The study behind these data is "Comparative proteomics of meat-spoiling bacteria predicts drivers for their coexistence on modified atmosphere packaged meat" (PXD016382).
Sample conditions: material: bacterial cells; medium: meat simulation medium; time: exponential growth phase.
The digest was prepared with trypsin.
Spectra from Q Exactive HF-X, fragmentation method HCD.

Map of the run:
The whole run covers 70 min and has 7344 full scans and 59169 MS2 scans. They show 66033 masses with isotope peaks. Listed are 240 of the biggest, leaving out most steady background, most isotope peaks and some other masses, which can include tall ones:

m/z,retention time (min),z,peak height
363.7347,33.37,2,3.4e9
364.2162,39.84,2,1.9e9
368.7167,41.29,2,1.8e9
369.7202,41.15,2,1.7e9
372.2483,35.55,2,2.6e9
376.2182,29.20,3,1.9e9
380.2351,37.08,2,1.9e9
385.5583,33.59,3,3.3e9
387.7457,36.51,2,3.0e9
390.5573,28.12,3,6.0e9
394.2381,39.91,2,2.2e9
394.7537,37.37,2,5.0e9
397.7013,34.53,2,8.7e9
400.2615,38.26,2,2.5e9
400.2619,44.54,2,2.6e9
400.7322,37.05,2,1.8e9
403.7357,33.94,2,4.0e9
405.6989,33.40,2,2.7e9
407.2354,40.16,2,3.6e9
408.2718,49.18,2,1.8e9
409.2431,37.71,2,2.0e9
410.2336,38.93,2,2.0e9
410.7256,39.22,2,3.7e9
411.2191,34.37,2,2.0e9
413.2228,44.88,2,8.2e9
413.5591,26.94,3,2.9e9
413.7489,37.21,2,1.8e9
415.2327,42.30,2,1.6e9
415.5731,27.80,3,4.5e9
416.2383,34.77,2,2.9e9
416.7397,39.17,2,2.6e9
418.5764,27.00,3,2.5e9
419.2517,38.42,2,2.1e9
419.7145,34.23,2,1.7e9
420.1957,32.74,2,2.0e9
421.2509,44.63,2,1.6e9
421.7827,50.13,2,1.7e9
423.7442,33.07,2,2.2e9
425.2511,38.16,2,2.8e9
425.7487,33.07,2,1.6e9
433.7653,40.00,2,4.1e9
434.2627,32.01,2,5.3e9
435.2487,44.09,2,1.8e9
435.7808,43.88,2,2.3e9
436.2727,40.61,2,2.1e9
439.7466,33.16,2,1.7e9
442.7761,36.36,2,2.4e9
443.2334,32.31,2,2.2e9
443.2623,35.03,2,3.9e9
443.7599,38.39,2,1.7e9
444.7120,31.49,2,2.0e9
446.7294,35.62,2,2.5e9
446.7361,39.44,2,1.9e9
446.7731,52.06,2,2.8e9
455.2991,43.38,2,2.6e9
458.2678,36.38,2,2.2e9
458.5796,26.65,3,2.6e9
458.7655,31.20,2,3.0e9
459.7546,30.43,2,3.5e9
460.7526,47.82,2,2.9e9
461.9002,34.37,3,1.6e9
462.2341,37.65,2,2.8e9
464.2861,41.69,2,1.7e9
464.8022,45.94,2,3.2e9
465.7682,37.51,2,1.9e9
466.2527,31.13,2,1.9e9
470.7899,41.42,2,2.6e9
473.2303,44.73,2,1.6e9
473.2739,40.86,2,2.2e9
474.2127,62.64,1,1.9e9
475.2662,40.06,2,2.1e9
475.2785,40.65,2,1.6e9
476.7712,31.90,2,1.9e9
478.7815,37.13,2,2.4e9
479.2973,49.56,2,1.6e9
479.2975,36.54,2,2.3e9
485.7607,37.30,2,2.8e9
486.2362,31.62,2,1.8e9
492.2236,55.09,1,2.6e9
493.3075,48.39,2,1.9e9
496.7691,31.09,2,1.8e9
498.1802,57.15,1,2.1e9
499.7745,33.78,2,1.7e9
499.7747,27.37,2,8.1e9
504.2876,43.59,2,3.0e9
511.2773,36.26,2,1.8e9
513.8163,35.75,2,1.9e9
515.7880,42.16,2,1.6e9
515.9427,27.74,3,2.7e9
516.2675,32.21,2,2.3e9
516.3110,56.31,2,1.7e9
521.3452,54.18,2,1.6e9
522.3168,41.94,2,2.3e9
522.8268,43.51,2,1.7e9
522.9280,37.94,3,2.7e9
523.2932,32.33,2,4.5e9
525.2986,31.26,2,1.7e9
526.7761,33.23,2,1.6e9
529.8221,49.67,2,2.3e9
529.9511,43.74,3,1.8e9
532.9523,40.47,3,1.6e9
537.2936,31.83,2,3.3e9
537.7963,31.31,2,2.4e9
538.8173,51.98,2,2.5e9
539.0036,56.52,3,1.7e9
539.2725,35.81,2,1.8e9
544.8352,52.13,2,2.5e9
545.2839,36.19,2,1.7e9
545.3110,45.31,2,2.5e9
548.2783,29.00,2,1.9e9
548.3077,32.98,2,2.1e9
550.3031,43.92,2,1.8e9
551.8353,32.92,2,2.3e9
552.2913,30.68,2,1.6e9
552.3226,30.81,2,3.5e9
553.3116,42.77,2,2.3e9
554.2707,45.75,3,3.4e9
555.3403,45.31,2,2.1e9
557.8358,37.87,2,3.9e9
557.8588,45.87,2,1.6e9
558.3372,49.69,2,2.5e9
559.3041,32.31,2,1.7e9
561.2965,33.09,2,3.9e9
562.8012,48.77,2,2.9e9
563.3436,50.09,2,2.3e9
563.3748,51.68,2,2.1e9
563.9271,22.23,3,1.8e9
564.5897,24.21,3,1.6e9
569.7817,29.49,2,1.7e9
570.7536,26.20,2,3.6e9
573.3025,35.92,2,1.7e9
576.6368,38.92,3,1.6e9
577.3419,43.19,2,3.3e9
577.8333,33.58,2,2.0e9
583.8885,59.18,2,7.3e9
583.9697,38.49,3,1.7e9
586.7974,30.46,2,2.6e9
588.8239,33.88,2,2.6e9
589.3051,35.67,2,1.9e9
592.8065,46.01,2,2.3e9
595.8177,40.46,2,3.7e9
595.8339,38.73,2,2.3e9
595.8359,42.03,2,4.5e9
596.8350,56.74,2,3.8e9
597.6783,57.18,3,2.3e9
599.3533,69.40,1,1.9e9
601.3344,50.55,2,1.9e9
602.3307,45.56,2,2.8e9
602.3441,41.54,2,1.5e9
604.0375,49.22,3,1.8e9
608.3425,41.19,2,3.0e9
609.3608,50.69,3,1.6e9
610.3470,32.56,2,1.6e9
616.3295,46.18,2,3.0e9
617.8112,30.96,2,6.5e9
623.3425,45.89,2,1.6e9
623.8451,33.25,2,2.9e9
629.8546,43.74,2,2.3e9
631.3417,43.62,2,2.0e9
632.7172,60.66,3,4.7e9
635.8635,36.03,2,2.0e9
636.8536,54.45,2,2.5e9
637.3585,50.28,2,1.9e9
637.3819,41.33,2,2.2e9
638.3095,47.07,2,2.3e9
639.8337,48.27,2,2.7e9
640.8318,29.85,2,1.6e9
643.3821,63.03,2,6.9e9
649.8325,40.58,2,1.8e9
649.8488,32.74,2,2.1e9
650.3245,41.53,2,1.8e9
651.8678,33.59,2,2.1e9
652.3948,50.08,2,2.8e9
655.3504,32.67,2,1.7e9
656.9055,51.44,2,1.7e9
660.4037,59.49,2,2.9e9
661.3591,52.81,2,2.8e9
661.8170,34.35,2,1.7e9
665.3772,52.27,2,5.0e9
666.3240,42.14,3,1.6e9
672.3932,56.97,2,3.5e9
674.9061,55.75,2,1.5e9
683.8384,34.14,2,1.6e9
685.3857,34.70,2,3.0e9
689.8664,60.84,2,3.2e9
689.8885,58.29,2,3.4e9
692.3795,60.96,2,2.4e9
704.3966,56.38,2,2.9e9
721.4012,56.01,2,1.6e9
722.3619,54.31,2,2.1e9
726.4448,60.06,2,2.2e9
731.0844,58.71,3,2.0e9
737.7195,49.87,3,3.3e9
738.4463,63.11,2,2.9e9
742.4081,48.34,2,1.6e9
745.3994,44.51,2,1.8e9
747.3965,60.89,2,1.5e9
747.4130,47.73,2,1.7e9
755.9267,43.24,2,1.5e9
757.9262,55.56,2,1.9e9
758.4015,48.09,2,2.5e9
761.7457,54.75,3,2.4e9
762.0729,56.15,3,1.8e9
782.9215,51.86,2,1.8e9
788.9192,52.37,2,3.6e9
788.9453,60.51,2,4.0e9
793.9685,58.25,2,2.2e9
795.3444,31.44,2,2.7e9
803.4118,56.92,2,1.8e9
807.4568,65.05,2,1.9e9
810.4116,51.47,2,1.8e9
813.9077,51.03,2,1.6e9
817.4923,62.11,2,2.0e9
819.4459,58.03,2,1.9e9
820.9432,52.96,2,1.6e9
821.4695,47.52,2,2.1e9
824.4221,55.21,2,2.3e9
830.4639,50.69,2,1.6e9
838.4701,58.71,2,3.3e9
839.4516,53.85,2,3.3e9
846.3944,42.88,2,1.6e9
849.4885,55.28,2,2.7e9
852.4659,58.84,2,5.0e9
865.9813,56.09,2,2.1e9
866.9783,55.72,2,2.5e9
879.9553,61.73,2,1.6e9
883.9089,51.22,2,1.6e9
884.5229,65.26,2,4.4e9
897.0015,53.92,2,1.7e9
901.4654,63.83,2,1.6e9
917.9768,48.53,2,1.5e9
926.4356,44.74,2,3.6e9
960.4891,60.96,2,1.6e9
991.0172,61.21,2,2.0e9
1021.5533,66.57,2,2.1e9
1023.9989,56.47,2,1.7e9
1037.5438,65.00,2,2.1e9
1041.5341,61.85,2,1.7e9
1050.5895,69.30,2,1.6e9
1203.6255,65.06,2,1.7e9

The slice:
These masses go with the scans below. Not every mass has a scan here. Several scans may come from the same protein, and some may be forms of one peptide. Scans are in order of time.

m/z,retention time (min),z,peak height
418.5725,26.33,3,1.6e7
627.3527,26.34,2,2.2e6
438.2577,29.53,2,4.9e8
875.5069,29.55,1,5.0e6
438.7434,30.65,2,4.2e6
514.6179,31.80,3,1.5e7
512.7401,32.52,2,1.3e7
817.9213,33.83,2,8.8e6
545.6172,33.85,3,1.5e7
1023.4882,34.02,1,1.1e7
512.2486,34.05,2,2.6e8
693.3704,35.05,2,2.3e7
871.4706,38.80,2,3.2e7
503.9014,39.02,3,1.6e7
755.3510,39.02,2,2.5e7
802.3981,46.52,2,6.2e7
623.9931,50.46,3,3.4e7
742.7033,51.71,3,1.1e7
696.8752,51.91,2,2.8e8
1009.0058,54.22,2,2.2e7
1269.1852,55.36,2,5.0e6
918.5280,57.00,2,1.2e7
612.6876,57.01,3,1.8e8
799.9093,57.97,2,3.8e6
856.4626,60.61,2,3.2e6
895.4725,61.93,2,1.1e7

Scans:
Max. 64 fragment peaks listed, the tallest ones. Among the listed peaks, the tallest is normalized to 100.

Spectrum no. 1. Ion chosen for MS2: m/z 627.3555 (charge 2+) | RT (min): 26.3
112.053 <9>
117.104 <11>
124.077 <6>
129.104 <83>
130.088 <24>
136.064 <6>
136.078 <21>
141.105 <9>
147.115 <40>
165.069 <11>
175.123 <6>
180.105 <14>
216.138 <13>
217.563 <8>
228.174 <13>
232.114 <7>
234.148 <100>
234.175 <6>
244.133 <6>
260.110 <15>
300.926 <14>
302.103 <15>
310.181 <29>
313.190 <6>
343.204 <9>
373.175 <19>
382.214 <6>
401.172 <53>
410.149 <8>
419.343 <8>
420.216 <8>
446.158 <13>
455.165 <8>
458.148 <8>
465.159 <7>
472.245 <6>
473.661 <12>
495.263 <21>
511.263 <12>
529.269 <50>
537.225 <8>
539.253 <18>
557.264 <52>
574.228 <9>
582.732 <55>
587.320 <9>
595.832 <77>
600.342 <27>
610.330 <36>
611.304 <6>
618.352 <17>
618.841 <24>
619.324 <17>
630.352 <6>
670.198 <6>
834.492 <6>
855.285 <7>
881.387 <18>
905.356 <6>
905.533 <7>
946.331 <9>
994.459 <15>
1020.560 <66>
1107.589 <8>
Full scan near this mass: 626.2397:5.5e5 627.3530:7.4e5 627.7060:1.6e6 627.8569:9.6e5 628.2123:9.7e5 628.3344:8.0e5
Identified fragments: 147.115 y1, 234.148 y2, 420.216 y4, 630.352 y6, 834.492 b7, 905.533 b8, 1020.560 b9, 1107.589 b10, 129.104 y1-H2O, 130.088 y1-NH3, 216.138 y2-H2O, 618.352 prec-H2O²⁺, 618.841 prec-NH3²⁺
First choice: (pyro)-QKVERPIADSK
Probability: 0.95
From: Uncharacterized protein (CNY62_10190, A0A1D2LFL9)

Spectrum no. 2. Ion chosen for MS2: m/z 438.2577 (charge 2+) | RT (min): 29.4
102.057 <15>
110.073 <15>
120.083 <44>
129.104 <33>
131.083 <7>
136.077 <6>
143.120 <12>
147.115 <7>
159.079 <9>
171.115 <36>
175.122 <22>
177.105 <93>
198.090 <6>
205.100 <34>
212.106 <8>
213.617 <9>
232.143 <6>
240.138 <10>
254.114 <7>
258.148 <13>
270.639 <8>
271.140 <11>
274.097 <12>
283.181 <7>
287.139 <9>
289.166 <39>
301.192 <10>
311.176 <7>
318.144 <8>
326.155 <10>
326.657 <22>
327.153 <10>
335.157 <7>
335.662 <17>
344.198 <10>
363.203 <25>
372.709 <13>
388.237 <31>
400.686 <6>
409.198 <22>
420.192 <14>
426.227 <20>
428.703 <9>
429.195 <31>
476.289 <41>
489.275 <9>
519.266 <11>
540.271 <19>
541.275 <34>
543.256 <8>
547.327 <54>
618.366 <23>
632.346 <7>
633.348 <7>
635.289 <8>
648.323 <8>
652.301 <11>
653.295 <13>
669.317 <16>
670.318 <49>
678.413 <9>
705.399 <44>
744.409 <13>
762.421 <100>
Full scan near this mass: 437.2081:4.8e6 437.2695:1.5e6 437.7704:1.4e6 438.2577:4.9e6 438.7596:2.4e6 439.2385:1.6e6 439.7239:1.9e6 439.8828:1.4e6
Identified fragments: 175.122 y1, 363.203 y3, 476.289 y4, 547.327 y5, 618.366 y6, 705.399 y7, 762.421 y8, 171.115 b2, 258.148 b3, 344.198 y7-H2O²⁺, 744.409 y8-H2O, 372.709 y8-H2O²⁺, 240.138 b3-H2O, 311.176 b4-H2O, 143.120 a2, 287.139 int(GSAA)
First choice: IGSAAITSR
Probability: 0.99
From: Serine hydroxymethyltransferase (glyA, A0A1D2KDI9)

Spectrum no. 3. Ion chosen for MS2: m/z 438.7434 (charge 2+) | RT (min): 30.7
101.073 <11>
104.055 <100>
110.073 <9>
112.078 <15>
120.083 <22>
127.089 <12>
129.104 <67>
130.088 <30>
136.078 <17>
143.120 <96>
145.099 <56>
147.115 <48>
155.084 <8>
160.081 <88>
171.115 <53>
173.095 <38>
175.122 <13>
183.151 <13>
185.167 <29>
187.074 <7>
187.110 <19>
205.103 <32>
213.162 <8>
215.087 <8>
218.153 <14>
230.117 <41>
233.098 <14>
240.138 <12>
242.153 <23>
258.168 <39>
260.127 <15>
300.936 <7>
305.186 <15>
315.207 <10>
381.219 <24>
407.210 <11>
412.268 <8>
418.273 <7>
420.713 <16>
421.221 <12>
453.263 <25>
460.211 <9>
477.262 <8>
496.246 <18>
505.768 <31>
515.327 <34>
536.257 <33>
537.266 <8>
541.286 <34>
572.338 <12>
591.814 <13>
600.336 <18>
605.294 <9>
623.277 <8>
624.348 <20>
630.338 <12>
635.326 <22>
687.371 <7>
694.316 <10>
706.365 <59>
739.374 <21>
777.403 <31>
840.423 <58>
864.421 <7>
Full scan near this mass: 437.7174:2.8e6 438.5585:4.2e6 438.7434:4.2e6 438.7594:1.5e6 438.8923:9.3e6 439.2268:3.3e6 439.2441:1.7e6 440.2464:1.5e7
Identified fragments: 175.122 y1, 407.210 y3, 536.257 y4, 635.326 y5, 706.365 y6, 777.403 y7, 171.115 b2, 242.153 b3, 143.120 a2, 104.055 imm. M
First choice: VAAVEMTR
Probability: 0.90
From: Uncharacterized protein (CNY62_10190, A0A1D2LFL9)
Probable co-eluting peptide: MTAGITDKDYAK [z=3] - 147.115 y1, 218.153 y2, 233.098 b2, 381.219 y3, 496.246 y4, 624.348 y5, 739.374 y6, 840.423 y7

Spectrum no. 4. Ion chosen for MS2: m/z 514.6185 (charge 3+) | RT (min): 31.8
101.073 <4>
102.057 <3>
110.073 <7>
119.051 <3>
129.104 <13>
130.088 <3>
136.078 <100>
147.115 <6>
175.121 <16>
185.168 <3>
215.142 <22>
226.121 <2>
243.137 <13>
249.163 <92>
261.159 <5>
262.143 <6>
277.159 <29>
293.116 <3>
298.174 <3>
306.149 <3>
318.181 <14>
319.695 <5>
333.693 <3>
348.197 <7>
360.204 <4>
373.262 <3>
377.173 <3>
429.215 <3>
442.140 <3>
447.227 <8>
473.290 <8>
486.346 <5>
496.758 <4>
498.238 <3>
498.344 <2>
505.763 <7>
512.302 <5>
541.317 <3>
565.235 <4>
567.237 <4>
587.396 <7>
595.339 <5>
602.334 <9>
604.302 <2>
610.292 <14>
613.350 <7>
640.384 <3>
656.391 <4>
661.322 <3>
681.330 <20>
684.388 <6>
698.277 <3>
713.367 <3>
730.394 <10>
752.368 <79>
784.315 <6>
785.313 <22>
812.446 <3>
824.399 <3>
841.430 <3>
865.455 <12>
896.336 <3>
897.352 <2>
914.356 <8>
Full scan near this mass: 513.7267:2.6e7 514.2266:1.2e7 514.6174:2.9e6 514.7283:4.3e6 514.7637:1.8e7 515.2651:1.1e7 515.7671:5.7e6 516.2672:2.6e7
Identified fragments: 175.121 y1, 360.204 y3, 473.290 y4, 602.334 y5, 730.394 y6, 512.302 b5, 613.350 b6, 684.388 b7, 812.446 b8, 713.367 y6-NH3, 841.430 y7-NH3, 595.339 b6-H2O, 298.174 b6-H2O²⁺, 333.693 b7-H2O²⁺, 656.391 a7, 101.073 imm. Q, 102.057 imm. E
First choice: RLNAGTAQQELNAR
Probability: 0.90
From: Uncharacterized protein (CNY62_10190, A0A1D2LFL9)
Probable co-eluting peptide: YLAAYEGNK [z=2] - 147.115 y1, 261.159 y2, 277.159 b2, 318.181 y3, 348.197 b3, 447.227 y4, 610.292 y5, 681.330 y6, 752.368 y7, 865.455 y8

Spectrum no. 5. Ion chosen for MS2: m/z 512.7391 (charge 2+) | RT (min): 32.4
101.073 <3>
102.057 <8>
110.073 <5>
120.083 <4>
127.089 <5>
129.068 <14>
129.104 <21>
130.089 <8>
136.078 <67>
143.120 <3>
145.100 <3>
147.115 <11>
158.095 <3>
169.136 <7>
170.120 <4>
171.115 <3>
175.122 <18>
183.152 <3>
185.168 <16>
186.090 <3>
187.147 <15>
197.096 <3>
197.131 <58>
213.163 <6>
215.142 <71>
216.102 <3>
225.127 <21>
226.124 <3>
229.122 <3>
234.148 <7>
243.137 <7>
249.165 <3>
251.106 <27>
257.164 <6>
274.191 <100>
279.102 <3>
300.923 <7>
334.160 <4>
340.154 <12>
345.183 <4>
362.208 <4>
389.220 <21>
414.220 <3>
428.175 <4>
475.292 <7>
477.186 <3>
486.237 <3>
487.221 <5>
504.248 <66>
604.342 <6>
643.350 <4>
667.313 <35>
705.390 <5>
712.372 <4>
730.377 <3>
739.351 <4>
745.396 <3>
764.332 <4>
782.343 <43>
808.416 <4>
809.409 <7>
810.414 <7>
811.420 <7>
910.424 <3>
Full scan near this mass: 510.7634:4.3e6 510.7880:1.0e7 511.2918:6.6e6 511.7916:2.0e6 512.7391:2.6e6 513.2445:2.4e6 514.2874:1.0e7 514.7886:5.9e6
Identified fragments: 175.122 y1, 274.191 y2, 389.220 y3, 504.248 y4, 667.313 y5, 334.160 y5²⁺, 782.343 y6, 243.137 b2, 158.095 y1-NH3, 257.164 y2-NH3, 486.237 y4-H2O, 487.221 y4-NH3, 764.332 y6-H2O, 225.127 b2-H2O, 340.154 b3-H2O, 102.057 a1, 215.142 a2, 229.122 int(ID), 251.106 int(DY-CO), 279.102 int(DY), 136.078 imm. Y
First choice: EIDYN(deam)DVR
Probability: 0.99
From: Serine hydroxymethyltransferase (glyA, A0A1D2KDI9)

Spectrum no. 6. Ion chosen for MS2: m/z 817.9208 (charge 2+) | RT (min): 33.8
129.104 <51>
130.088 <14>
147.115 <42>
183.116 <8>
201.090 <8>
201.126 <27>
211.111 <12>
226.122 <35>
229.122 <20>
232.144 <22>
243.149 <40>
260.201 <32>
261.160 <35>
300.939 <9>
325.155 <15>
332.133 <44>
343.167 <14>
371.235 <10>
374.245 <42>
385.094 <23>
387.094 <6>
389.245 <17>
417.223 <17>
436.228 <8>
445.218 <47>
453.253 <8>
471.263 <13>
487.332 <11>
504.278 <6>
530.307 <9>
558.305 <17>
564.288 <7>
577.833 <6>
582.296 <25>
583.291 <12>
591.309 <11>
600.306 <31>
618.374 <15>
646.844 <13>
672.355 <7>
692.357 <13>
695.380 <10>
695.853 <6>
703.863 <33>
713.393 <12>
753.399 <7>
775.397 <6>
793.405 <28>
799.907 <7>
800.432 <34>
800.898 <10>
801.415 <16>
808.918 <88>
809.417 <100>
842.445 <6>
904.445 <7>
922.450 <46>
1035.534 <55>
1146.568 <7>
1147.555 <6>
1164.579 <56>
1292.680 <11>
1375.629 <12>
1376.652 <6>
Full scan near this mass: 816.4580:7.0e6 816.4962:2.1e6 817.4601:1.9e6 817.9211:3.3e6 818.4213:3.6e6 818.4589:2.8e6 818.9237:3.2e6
Identified fragments: 147.115 y1, 260.201 y2, 389.245 y3, 504.278 y4, 591.309 y5, 692.357 y6, 793.405 y7, 922.450 y8, 1035.534 y9, 1164.579 y10, 1292.680 y11, 646.844 y11²⁺, 703.863 y12²⁺, 753.399 y13²⁺, 229.122 b2, 343.167 b3, 471.263 b4, 600.306 b5, 713.393 b6, 842.445 b7, 129.104 y1-H2O, 130.088 y1-NH3, 371.235 y3-H2O, 775.397 y7-H2O, 904.445 y8-H2O, 1146.568 y10-H2O, 1147.555 y10-NH3, 211.111 b2-H2O, 325.155 b3-H2O, 453.253 b4-H2O, 582.296 b5-H2O, 695.380 b6-H2O, 201.126 a2, 808.918 prec-H2O²⁺, 243.149 int(NK), 809.417 prec-H2O²⁺ isotope
First choice: EVNKEIETTSDEIK
Probability: 0.99
From: Uncharacterized protein (CNY62_10190, A0A1D2LFL9)

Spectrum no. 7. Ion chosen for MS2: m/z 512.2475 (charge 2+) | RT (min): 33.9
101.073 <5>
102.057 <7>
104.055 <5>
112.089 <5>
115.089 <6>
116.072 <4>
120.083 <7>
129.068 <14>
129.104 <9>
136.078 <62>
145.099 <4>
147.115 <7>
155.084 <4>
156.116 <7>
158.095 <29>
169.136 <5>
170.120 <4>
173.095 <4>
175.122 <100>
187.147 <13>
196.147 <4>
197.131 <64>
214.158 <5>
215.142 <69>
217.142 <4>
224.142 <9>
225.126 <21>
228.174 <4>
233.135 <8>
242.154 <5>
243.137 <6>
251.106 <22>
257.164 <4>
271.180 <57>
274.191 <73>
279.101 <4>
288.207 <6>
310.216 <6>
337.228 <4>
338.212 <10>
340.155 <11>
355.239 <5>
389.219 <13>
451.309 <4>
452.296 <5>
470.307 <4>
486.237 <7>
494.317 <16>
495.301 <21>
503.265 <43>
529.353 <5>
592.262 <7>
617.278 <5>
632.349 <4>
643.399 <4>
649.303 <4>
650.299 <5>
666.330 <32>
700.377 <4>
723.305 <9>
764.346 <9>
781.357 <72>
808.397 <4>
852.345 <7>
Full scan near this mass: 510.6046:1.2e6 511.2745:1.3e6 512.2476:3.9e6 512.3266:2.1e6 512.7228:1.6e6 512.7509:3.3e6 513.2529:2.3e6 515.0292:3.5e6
Compared with scan 5, the neutral mass is about 0.98 Da lighter. Shared peaks include that scan's b2, y1, y2 and y3. Moved by the same mass: that scan's y4 to 503.265, y5 to 666.330, y6 to 781.357.
Identified fragments: 175.122 y1, 274.191 y2, 389.219 y3, 503.265 y4, 666.330 y5, 781.357 y6, 243.137 b2, 158.095 y1-NH3, 257.164 y2-NH3, 486.237 y4-NH3, 649.303 y5-NH3, 225.126 b2-H2O, 340.155 b3-H2O, 102.057 a1, 215.142 a2, 251.106 int(DY-CO), 279.101 int(DY), 112.089 imm. R-NH3, 136.078 imm. Y
First choice: EIDYNDVR
Probability: 0.99
From: Serine hydroxymethyltransferase (glyA, A0A1D2KDI9)

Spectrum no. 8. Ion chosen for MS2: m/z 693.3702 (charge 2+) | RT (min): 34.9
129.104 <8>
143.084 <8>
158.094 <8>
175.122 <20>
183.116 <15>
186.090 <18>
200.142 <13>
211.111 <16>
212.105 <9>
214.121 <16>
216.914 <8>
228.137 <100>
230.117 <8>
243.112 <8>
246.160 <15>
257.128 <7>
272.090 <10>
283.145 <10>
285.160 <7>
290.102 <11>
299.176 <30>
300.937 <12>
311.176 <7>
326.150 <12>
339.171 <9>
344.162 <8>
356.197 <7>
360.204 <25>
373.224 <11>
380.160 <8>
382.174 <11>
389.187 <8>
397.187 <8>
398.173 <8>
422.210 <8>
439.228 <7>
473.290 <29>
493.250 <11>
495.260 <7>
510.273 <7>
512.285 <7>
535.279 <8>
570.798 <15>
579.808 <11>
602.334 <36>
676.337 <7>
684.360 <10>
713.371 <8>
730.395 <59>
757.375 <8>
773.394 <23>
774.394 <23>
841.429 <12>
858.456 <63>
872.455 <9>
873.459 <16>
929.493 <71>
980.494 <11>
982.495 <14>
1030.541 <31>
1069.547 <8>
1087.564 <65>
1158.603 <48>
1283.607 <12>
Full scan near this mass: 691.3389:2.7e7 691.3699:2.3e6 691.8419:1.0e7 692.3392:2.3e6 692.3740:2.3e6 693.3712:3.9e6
Compared with scan 4, this peptide measures about 156.11 Da lighter. The peaks in common include that scan's y1, y3, y4, y5 and y6. Shifted by that mass: that scan's b5 to 356.197 (b4 here).
Identified fragments: 175.122 y1, 246.160 y2, 360.204 y3, 473.290 y4, 602.334 y5, 730.395 y6, 858.456 y7, 929.493 y8, 1030.541 y9, 1087.564 y10, 1158.603 y11, 579.808 y11²⁺, 228.137 b2, 299.176 b3, 356.197 b4, 158.094 y1-NH3, 713.371 y6-NH3, 841.429 y7-NH3, 1069.547 y10-H2O, 535.279 y10-H2O²⁺, 570.798 y11-H2O²⁺, 211.111 b2-NH3, 339.171 b4-NH3, 510.273 b6-H2O, 200.142 a2, 684.360 prec-H2O²⁺, 186.090 int(NA), 212.105 int(AGT-H2O), 230.117 int(AGT), 243.112 int(NAG), 257.128 int(QQ), 344.162 int(NAGT)
First choice: LNAGTAQQELNAR
Probability: 0.99
From: Uncharacterized protein (CNY62_10190, A0A1D2LFL9)

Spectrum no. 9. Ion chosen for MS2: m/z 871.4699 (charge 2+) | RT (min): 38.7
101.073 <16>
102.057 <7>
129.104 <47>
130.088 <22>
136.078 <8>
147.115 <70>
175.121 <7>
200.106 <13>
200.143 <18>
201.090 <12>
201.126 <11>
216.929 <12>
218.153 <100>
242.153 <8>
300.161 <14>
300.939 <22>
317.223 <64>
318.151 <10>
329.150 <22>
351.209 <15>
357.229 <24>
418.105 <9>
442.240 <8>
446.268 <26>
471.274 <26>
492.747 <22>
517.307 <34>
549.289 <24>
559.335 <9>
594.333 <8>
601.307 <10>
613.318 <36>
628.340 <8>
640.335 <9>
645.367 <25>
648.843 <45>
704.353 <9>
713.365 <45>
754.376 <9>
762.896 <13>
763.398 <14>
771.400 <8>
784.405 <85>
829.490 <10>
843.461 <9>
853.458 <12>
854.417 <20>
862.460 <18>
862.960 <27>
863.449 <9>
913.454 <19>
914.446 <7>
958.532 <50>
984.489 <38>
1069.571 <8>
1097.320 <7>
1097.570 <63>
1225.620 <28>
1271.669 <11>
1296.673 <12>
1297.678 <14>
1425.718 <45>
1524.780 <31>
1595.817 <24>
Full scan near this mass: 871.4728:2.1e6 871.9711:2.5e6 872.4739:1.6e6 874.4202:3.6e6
Identified fragments: 147.115 y1, 218.153 y2, 317.223 y3, 446.268 y4, 517.307 y5, 645.367 y6, 829.490 y8, 958.532 y9, 1271.669 y12, 771.400 y14²⁺, 201.126 b2, 357.229 b3, 471.274 b4, 784.405 b7, 913.454 b8, 984.489 b9, 492.747 b9²⁺, 1097.570 b10, 549.289 b10²⁺, 1225.620 b11, 613.318 b11²⁺, 1296.673 b12, 648.843 b12²⁺, 1425.718 b13, 713.365 b13²⁺, 1524.780 b14, 762.896 b14²⁺, 1595.817 b15, 129.104 y1-H2O, 130.088 y1-NH3, 200.143 y2-H2O, 628.340 y6-NH3, 640.335 b12-NH3²⁺, 704.353 b13-H2O²⁺, 754.376 b14-NH3²⁺, 862.460 prec-H2O²⁺, 862.960 prec-NH3²⁺, 200.106 int(QA), 201.090 int(EA), 242.153 int(IQ), 300.161 int(AEV), 329.150 int(QAE), 101.073 imm. Q, 102.057 imm. E, 763.398 b14²⁺ isotope, 1297.678 b12 isotope
First choice: SLRNPTDEAIQAEVAK
Probability: 0.99
From: Serine hydroxymethyltransferase (glyA, A0A1D2KDI9)

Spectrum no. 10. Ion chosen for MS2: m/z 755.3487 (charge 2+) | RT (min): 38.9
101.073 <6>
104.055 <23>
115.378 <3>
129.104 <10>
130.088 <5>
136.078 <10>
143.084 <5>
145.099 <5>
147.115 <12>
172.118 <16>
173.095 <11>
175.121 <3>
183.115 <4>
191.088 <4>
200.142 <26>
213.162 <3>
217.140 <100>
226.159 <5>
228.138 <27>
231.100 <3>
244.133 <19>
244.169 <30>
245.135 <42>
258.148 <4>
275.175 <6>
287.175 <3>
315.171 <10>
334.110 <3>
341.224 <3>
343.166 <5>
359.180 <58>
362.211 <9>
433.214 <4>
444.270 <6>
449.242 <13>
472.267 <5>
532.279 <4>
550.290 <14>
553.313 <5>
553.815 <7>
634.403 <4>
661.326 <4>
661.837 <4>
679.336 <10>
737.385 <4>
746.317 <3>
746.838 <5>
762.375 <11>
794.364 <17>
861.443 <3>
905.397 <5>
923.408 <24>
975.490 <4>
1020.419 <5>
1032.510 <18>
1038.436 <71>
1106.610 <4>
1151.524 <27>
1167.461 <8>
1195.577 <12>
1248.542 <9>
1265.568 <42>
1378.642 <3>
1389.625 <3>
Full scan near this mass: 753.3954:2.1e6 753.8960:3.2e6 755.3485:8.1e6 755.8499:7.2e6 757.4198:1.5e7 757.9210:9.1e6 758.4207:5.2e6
Identified fragments: 147.115 y1, 275.175 y2, 362.211 y3, 449.242 y4, 550.290 y5, 679.336 y6, 794.364 y7, 923.408 y8, 1038.436 y9, 1151.524 y10, 1265.568 y11, 1378.642 y12, 245.135 b2, 359.180 b3, 472.267 b4, 129.104 y1-H2O, 130.088 y1-NH3, 258.148 y2-NH3, 532.279 y5-H2O, 661.326 y6-H2O, 905.397 y8-H2O, 1020.419 y9-H2O, 1248.542 y11-NH3, 217.140 a2, 444.270 a4, 746.838 prec-NH3²⁺, 200.142 int(LN-CO), 228.138 int(LN), 231.100 int(ET), 341.224 int(LNL), 343.166 int(NLD), 101.073 imm. Q, 104.055 imm. M
First choice: MLNLDEDETSSQK
Probability: 0.99
From: Uncharacterized protein (CNY62_10190, A0A1D2LFL9)
Probable co-eluting peptide: TAAAYGNVTEVEER [z=2] - 173.095 b2, 175.121 y1, 244.133 b3, 315.171 b4, 433.214 y3, 762.375 y6, 861.443 y7, 975.490 y8, 1032.510 y9, 1195.577 y10

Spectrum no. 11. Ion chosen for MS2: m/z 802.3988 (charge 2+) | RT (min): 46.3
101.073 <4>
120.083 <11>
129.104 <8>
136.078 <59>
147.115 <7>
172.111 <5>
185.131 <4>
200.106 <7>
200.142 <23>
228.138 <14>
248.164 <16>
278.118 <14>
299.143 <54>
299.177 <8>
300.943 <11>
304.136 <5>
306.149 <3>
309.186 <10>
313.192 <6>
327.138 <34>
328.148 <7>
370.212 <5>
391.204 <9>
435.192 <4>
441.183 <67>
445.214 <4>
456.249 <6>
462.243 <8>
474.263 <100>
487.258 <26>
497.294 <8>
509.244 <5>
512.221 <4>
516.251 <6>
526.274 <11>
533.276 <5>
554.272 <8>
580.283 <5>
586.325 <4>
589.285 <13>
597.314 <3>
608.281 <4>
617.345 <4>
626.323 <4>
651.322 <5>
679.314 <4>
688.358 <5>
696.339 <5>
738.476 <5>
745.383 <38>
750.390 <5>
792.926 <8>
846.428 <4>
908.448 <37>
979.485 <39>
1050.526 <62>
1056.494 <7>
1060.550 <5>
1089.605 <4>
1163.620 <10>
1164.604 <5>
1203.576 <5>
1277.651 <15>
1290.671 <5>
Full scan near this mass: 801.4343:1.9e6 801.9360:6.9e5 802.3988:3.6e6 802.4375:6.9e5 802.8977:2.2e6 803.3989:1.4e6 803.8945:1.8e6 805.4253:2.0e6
Identified fragments: 147.115 y1, 248.164 y2, 474.263 y4, 589.285 y5, 688.358 y6, 745.383 y7, 908.448 y8, 979.485 y9, 1050.526 y10, 1163.620 y11, 1277.651 y12, 327.138 b2, 441.183 b3, 554.272 b4, 696.339 b6, 129.104 y1-H2O, 456.249 y4-H2O, 608.281 b5-NH3, 679.314 b6-NH3, 299.143 a2, 526.274 a4, 185.131 int(IA), 200.142 int(NI-CO), 228.138 int(NI), 278.118 int(YN), 299.177 int(NIA), 306.149 int(AAY), 370.212 int(NIAA), 391.204 int(YNI), 435.192 int(YGVD), 462.243 int(YNIA), 136.078 imm. Y
First choice: YYNIAAYGVDPETK
Probability: 0.99
From: Serine hydroxymethyltransferase (glyA, A0A1D2KDI9)

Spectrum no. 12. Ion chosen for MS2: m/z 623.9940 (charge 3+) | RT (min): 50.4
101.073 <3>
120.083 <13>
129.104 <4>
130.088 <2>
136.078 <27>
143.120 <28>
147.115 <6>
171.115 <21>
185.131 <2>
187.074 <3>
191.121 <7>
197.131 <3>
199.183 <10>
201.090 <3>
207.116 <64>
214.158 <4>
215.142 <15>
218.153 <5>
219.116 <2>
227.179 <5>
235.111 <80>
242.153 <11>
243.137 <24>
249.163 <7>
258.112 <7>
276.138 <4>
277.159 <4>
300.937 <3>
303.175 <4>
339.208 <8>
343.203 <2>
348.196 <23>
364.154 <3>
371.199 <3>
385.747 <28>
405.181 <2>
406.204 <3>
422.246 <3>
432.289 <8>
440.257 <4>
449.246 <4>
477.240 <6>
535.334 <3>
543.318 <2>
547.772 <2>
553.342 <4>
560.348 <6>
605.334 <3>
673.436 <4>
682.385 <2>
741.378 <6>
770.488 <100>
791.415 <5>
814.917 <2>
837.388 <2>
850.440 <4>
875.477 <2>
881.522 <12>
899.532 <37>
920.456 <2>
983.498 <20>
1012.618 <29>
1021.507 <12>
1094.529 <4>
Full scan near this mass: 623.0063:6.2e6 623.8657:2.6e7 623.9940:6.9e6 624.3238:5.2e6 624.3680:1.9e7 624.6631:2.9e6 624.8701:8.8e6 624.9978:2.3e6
Identified fragments: 147.115 y1, 218.153 y2, 983.498 y8, 741.378 y13²⁺, 814.917 y14²⁺, 850.440 y15²⁺, 171.115 b2, 242.153 b3, 129.104 y1-H2O, 130.088 y1-NH3, 1094.529 y9-NH3, 547.772 y9-NH3²⁺, 143.120 a2, 214.158 a3, 258.112 int(GEA), 276.138 int(AFG), 339.208 int(LQP), 371.199 int(GEAL), 405.181 int(AFGE), 101.073 imm. Q, 120.083 imm. F, 136.078 imm. Y
First choice: AVAFGEALQPDFKDYAK
Probability: 0.90
From: Serine hydroxymethyltransferase (glyA, A0A1D2KDI9)
Probable co-eluting peptide: AYIEPLQTLAK [z=2] - 235.111 b2, 348.196 b3, 432.289 y4, 477.240 b4, 560.348 y5, 673.436 y6, 770.488 y7, 899.532 y8, 1012.618 y9

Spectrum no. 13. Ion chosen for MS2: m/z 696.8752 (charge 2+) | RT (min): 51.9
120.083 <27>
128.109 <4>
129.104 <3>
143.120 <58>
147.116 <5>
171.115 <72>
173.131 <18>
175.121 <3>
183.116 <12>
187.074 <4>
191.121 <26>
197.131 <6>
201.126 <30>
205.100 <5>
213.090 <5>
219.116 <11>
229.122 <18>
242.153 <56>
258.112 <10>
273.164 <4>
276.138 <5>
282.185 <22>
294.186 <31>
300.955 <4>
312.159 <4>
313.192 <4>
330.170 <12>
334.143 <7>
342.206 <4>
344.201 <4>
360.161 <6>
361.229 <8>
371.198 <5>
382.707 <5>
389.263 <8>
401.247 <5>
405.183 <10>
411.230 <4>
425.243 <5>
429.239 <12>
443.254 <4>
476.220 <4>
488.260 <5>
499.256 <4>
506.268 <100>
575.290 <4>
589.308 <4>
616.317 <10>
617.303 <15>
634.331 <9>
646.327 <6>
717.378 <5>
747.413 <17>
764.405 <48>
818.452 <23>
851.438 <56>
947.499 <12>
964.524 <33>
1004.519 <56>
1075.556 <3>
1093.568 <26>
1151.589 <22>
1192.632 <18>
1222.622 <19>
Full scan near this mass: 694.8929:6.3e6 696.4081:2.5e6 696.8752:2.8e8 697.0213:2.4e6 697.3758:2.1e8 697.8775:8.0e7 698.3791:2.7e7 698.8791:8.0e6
Relative to scan 12, the neutral mass is about 477.22 Da lighter. The peaks in common include that scan's b2, b3 and y1. Shifted by that mass: scan 12's y8 to 506.268 (y4 here).
Identified fragments: 147.116 y1, 294.186 y2, 506.268 y4, 634.331 y5, 747.413 y6, 818.452 y7, 947.499 y8, 1004.519 y9, 1151.589 y10, 1222.622 y11, 171.115 b2, 242.153 b3, 575.290 b6, 646.327 b7, 129.104 y1-H2O, 488.260 y4-H2O, 616.317 y5-H2O, 617.303 y5-NH3, 143.120 a2, 187.074 int(GE), 191.121 int(AF-CO), 205.100 int(FG), 213.090 int(PD), 219.116 int(AF), 258.112 int(GEA), 276.138 int(AFG), 313.192 int(ALQ), 334.143 int(FGE), 360.161 int(PDF), 371.198 int(GEAL), 405.183 int(AFGE), 120.083 imm. F
First choice: AVAFGEALQPDFK
Probability: 0.99
From: Serine hydroxymethyltransferase (glyA, A0A1D2KDI9)

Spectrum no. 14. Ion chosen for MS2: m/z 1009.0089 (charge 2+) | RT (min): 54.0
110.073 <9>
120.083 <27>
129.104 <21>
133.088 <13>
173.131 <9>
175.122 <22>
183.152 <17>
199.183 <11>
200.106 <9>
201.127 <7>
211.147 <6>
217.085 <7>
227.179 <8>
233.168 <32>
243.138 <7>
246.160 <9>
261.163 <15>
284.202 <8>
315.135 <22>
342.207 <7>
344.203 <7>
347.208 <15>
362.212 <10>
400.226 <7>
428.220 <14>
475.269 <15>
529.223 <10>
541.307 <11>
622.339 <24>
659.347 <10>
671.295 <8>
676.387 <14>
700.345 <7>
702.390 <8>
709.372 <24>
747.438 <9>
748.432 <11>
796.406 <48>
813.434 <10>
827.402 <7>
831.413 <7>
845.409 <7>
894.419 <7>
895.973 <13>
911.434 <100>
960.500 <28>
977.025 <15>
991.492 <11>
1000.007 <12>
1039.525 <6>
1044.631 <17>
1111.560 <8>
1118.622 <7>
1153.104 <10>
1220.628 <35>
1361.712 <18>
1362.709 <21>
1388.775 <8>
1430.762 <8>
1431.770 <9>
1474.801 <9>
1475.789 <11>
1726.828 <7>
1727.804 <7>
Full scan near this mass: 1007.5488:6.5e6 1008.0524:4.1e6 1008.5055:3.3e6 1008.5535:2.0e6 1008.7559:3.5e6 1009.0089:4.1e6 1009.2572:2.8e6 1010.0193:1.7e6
Identified fragments: 201.127 b2, 827.402 b8, 428.220 y3-H2O, 173.131 a2, 1000.007 prec-H2O²⁺, 110.073 imm. H, 120.083 imm. F
First choice: SILSHSDSAVFEGIQQEK(ac)
Probability: 0.55
Alternatives: anything else (0.45)
From: Serine hydroxymethyltransferase (glyA, A0A1D2KDI9), if the peptide is right

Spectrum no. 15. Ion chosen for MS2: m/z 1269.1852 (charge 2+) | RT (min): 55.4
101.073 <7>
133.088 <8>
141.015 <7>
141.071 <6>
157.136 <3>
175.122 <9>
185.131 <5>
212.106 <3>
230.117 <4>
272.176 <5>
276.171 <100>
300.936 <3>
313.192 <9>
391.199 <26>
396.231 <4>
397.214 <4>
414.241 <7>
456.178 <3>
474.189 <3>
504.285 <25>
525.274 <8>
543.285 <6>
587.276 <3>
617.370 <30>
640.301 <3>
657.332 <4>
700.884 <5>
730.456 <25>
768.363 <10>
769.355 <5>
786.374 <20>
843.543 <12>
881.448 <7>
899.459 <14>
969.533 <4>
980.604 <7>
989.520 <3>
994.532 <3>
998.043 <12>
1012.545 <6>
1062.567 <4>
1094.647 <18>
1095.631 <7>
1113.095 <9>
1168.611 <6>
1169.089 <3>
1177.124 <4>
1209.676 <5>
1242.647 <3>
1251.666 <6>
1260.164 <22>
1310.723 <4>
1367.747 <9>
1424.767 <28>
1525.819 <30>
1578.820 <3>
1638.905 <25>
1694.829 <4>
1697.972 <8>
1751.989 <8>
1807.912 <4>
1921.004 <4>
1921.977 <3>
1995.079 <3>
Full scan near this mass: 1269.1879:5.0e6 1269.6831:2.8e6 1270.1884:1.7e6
Identified fragments: 175.122 y1, 276.171 y2, 391.199 y3, 504.285 y4, 617.370 y5, 730.456 y6, 843.543 y7, 980.604 y8, 1094.647 y9, 1209.676 y10, 1310.723 y11, 1367.747 y12, 1424.767 y13, 1525.819 y14, 1638.905 y15, 1751.989 y16, 969.533 y18²⁺, 1995.079 y19, 998.043 y19²⁺, 1062.567 y20²⁺, 1113.095 y21²⁺, 1177.124 y22²⁺, 185.131 b2, 313.192 b3, 414.241 b4, 543.285 b5, 657.332 b7, 786.374 b8, 899.459 b9, 1012.545 b10, 1694.829 b17, 1807.912 b18, 1921.004 b19, 1168.611 y22-NH3²⁺, 396.231 b4-H2O, 397.214 b4-NH3, 525.274 b5-H2O, 640.301 b7-NH3, 768.363 b8-H2O, 769.355 b8-NH3, 881.448 b9-H2O, 994.532 b10-H2O, 157.136 a2, 212.106 int(QT-H2O), 230.117 int(QT), 101.073 imm. Q
First choice: ALQTEGGEILTGGTDNHLLLLDTR
Probability: 0.99
From: Serine hydroxymethyltransferase (glyA, A0A1D2KDI9)

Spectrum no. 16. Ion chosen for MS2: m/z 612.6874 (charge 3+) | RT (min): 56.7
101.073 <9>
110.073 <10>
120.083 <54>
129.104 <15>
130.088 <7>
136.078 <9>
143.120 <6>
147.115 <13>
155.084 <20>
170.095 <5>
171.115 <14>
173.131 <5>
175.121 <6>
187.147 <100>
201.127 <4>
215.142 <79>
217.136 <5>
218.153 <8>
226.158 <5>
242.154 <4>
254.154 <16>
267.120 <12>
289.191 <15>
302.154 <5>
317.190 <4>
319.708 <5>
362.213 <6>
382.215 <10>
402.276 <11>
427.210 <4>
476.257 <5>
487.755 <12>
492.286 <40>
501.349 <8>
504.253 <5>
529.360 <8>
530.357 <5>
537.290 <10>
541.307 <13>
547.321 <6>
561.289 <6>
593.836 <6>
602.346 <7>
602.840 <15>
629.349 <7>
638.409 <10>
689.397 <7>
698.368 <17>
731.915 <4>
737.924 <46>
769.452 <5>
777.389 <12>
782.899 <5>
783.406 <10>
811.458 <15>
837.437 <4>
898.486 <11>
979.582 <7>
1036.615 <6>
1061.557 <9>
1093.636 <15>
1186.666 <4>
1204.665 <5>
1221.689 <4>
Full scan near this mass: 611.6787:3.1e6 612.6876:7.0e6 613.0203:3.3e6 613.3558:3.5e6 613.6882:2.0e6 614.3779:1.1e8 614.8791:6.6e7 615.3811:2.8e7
Identified fragments: 147.115 y1, 218.153 y2, 289.191 y3, 402.276 y4, 501.349 y5, 638.409 y6, 319.708 y6²⁺, 769.452 y7, 979.582 y9, 1036.615 y10, 1093.636 y11, 547.321 y11²⁺, 1221.689 y12, 689.397 y14²⁺, 737.924 y15²⁺, 492.286 y15³⁺, 811.458 y16²⁺, 541.307 y16³⁺, 215.142 b2, 362.213 b3, 129.104 y1-H2O, 130.088 y1-NH3, 201.127 y2-NH3, 1204.665 y12-NH3, 602.840 y12-NH3²⁺, 187.147 a2, 155.084 int(PG), 254.154 int(PGV), 302.154 int(FPG), 382.215 int(PGVQ), 101.073 imm. Q, 110.073 imm. H, 120.083 imm. F
First choice: TLFPGVQGGPLMHVIAAK
Probability: 0.99
From: Serine hydroxymethyltransferase (glyA, A0A1D2KDI9)

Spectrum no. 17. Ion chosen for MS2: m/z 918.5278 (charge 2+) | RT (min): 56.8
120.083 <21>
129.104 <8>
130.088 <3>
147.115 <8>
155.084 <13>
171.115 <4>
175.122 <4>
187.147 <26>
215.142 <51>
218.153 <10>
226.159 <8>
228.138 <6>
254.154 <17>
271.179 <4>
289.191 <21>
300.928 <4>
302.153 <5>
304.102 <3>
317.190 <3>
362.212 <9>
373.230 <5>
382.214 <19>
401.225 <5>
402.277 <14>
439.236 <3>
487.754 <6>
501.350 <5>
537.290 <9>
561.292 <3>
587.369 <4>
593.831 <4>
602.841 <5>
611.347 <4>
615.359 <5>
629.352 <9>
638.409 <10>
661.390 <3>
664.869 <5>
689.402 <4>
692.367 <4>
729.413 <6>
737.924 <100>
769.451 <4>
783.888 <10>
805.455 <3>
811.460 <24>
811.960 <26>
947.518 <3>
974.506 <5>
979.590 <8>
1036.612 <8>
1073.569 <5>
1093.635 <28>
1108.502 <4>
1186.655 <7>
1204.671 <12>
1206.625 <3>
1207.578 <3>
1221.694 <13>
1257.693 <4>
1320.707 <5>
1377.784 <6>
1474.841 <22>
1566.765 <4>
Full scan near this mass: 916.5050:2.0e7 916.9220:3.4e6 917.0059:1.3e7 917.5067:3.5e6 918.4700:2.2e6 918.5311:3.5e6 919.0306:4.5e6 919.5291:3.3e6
The same neutral mass as scan 16, in a different charge state and at about the same time. The peaks in common include scan 16's y7, y9, y10, y11, y12, y14²⁺, y15²⁺ and y16²⁺.
Identified fragments: 147.115 y1, 218.153 y2, 289.191 y3, 402.277 y4, 501.350 y5, 638.409 y6, 769.451 y7, 979.590 y9, 1036.612 y10, 1093.635 y11, 1221.694 y12, 611.347 y12²⁺, 1377.784 y14, 689.402 y14²⁺, 1474.841 y15, 737.924 y15²⁺, 811.460 y16²⁺, 215.142 b2, 362.212 b3, 615.359 b6, 129.104 y1-H2O, 130.088 y1-NH3, 271.179 y3-H2O, 1204.671 y12-NH3, 602.841 y12-NH3²⁺, 729.413 y15-NH3²⁺, 187.147 a2, 155.084 int(PG), 228.138 int(VQ), 254.154 int(PGV), 302.153 int(FPG), 382.214 int(PGVQ), 401.225 int(FPGV), 439.236 int(PGVQG), 120.083 imm. F, 811.960 y16²⁺ isotope
First choice: TLFPGVQGGPLMHVIAAK
Probability: 0.99
From: Serine hydroxymethyltransferase (glyA, A0A1D2KDI9)

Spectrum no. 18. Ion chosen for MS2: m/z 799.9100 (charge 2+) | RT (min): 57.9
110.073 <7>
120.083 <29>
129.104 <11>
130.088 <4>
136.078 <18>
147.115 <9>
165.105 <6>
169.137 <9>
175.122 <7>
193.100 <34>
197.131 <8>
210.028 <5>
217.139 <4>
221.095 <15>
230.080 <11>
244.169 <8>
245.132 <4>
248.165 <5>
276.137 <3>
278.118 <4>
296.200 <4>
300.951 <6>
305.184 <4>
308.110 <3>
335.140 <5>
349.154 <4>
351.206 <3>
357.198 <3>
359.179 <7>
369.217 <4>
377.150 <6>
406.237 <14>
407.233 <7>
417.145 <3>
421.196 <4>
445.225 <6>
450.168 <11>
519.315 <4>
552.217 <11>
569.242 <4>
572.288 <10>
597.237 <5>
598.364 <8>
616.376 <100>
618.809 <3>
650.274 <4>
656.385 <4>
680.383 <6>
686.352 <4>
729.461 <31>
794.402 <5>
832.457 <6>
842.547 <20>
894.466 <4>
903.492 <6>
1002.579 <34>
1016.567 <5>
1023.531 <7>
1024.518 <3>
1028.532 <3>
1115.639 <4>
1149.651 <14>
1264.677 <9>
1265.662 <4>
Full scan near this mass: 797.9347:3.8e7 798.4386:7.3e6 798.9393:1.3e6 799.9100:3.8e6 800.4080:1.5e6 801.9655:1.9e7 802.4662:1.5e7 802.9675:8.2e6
Identified fragments: 147.115 y1, 248.165 y2, 406.237 y4, 616.376 y6, 729.461 y7, 842.547 y8, 1002.579 y9, 1149.651 y10, 1264.677 y11, 221.095 b2, 335.140 b3, 450.168 b4, 597.237 b5, 129.104 y1-H2O, 130.088 y1-NH3, 598.364 y6-H2O, 193.100 a2, 569.242 a5, 230.080 int(ND), 278.118 int(YN), 308.110 int(FC(cam)), 369.217 int(PLGT), 377.150 int(NDF), 421.196 int(FC(cam)L), 120.083 imm. F, 136.078 imm. Y
First choice: GYNDFC(cam)LLPLGTTK
Probability: 0.99
From: Peptidase S51 dipeptidase E (BTBSAS_140004, A0A1D2L3E9)

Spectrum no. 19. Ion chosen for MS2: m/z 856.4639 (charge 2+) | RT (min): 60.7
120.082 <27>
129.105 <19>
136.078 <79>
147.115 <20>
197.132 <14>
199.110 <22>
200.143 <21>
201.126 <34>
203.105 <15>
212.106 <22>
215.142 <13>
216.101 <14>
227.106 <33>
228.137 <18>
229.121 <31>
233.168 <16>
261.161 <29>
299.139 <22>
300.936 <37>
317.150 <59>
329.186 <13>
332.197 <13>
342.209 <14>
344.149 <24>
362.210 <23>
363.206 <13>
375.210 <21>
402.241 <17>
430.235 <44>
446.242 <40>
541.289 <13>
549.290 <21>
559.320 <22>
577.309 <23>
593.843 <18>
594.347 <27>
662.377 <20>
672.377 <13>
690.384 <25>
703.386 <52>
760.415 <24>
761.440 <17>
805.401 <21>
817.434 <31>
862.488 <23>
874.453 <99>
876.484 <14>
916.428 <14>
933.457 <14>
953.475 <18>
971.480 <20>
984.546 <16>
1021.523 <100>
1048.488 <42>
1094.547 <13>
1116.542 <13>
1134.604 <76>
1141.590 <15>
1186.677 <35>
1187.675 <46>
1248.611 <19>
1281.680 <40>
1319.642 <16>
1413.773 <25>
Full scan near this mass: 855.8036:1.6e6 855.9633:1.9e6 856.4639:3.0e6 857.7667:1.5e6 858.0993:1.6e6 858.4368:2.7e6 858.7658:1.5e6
Identified fragments: 147.115 y1, 261.161 y2, 362.210 y3, 703.386 y6, 760.415 y7, 817.434 y8, 874.453 y9, 1021.523 y10, 1134.604 y11, 1281.680 y12, 203.105 b2, 317.150 b3, 430.235 b4, 577.309 b5, 690.384 b6, 129.105 y1-H2O, 299.139 b3-H2O, 672.377 b6-H2O, 402.241 a4, 212.106 int(GGP), 329.186 int(TNL), 375.210 int(NLF), 120.082 imm. F
First choice: TTNLFLFGGGPPFTNK as its M+1 isotope
Probability: 0.99
From: Peptidase S51 dipeptidase E (BTBSAS_140004, A0A1D2L3E9)

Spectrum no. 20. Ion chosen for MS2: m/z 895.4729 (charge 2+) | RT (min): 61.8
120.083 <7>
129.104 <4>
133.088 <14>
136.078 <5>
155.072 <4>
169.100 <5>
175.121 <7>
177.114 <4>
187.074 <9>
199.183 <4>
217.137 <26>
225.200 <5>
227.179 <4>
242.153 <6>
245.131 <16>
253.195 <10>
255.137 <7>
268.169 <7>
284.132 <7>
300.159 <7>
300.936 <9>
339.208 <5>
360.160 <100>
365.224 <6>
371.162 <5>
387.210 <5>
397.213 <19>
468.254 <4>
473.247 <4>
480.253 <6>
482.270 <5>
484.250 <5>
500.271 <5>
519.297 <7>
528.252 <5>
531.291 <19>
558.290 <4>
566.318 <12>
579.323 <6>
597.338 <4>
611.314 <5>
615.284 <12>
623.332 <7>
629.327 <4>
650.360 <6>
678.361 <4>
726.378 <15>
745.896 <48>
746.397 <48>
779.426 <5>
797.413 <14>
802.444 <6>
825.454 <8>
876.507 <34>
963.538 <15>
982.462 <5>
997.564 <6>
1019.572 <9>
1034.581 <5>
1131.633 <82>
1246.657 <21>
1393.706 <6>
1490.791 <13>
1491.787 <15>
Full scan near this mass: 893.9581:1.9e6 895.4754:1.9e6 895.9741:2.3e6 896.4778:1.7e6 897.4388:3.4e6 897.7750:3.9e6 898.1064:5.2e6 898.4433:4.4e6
Identified fragments: 175.121 y1, 519.297 y5, 876.507 y8, 963.538 y9, 482.270 y9²⁺, 1034.581 y10, 1131.633 y11, 566.318 y11²⁺, 1246.657 y12, 1490.791 y14, 745.896 y14²⁺, 802.444 y15²⁺, 187.074 b2, 300.159 b3, 397.213 b4, 360.160 int(PFD), 371.162 int(DPAS), 473.247 int(IPFD), 528.252 int(PFDPA), 615.284 int(PFDPAS), 120.083 imm. F, 746.397 y14²⁺ isotope, 1491.787 y14 isotope
First choice: N(deam)AIPFDPASPFITSGVR
Probability: 0.98
From: Serine hydroxymethyltransferase (glyA, A0A1D2KDI9)

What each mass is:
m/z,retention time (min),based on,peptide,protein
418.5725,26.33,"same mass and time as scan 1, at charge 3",(pyro)-QKVERPIADSK,Uncharacterized protein (A0A1D2LFL9)
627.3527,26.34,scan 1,(pyro)-QKVERPIADSK,Uncharacterized protein (A0A1D2LFL9)
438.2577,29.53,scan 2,IGSAAITSR,glyA
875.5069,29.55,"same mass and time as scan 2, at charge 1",IGSAAITSR,glyA
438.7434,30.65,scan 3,VAAVEMTR,Uncharacterized protein (A0A1D2LFL9)
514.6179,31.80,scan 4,RLNAGTAQQELNAR,Uncharacterized protein (A0A1D2LFL9)
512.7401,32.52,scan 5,EIDYN(deam)DVR,glyA
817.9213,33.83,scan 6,EVNKEIETTSDEIK,Uncharacterized protein (A0A1D2LFL9)
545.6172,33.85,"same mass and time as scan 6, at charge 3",EVNKEIETTSDEIK,Uncharacterized protein (A0A1D2LFL9)
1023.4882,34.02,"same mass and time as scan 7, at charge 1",EIDYNDVR,glyA
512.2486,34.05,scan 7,EIDYNDVR,glyA
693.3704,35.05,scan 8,LNAGTAQQELNAR,Uncharacterized protein (A0A1D2LFL9)
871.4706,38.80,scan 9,SLRNPTDEAIQAEVAK,glyA
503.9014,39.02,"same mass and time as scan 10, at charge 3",MLNLDEDETSSQK,Uncharacterized protein (A0A1D2LFL9)
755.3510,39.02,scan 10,MLNLDEDETSSQK,Uncharacterized protein (A0A1D2LFL9)
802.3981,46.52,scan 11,YYNIAAYGVDPETK,glyA
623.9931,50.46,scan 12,AVAFGEALQPDFKDYAK,glyA
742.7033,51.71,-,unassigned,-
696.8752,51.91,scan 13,AVAFGEALQPDFK,glyA
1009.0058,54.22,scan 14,SILSHSDSAVFEGIQQEK(ac) (uncertain),"glyA, if the peptide is right"
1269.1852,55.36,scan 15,ALQTEGGEILTGGTDNHLLLLDTR,glyA
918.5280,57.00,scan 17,TLFPGVQGGPLMHVIAAK,glyA
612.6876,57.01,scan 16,TLFPGVQGGPLMHVIAAK,glyA
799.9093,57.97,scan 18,GYNDFC(cam)LLPLGTTK,Peptidase S51 dipeptidase E (A0A1D2L3E9)
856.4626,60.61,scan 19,TTNLFLFGGGPPFTNK as its M+1 isotope,Peptidase S51 dipeptidase E (A0A1D2L3E9)
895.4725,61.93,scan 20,N(deam)AIPFDPASPFITSGVR,glyA

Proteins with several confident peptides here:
- Scans 1, 3, 4, 6, 8 and 10: 6 peptides of Uncharacterized protein (CNY62_10190, A0A1D2LFL9). These scans cover residues 8-31, 88-101, 318-325 and 331-344 of its 356 residues.
- Scans 2, 5, 7, 9, 11, 12, 13, 15, 16, 17 and 20: 9 peptides of Serine hydroxymethyltransferase (glyA, A0A1D2KDI9). These scans cover residues 135-156, 249-283, 295-318, 341-366 and 383-398 of its 411 residues. Scan 14 may belong here too.
- Scans 18 and 19: 2 peptides of Peptidase S51 dipeptidase E (BTBSAS_140004, A0A1D2L3E9). These scans cover residues 2-17 and 60-73 of its 243 residues.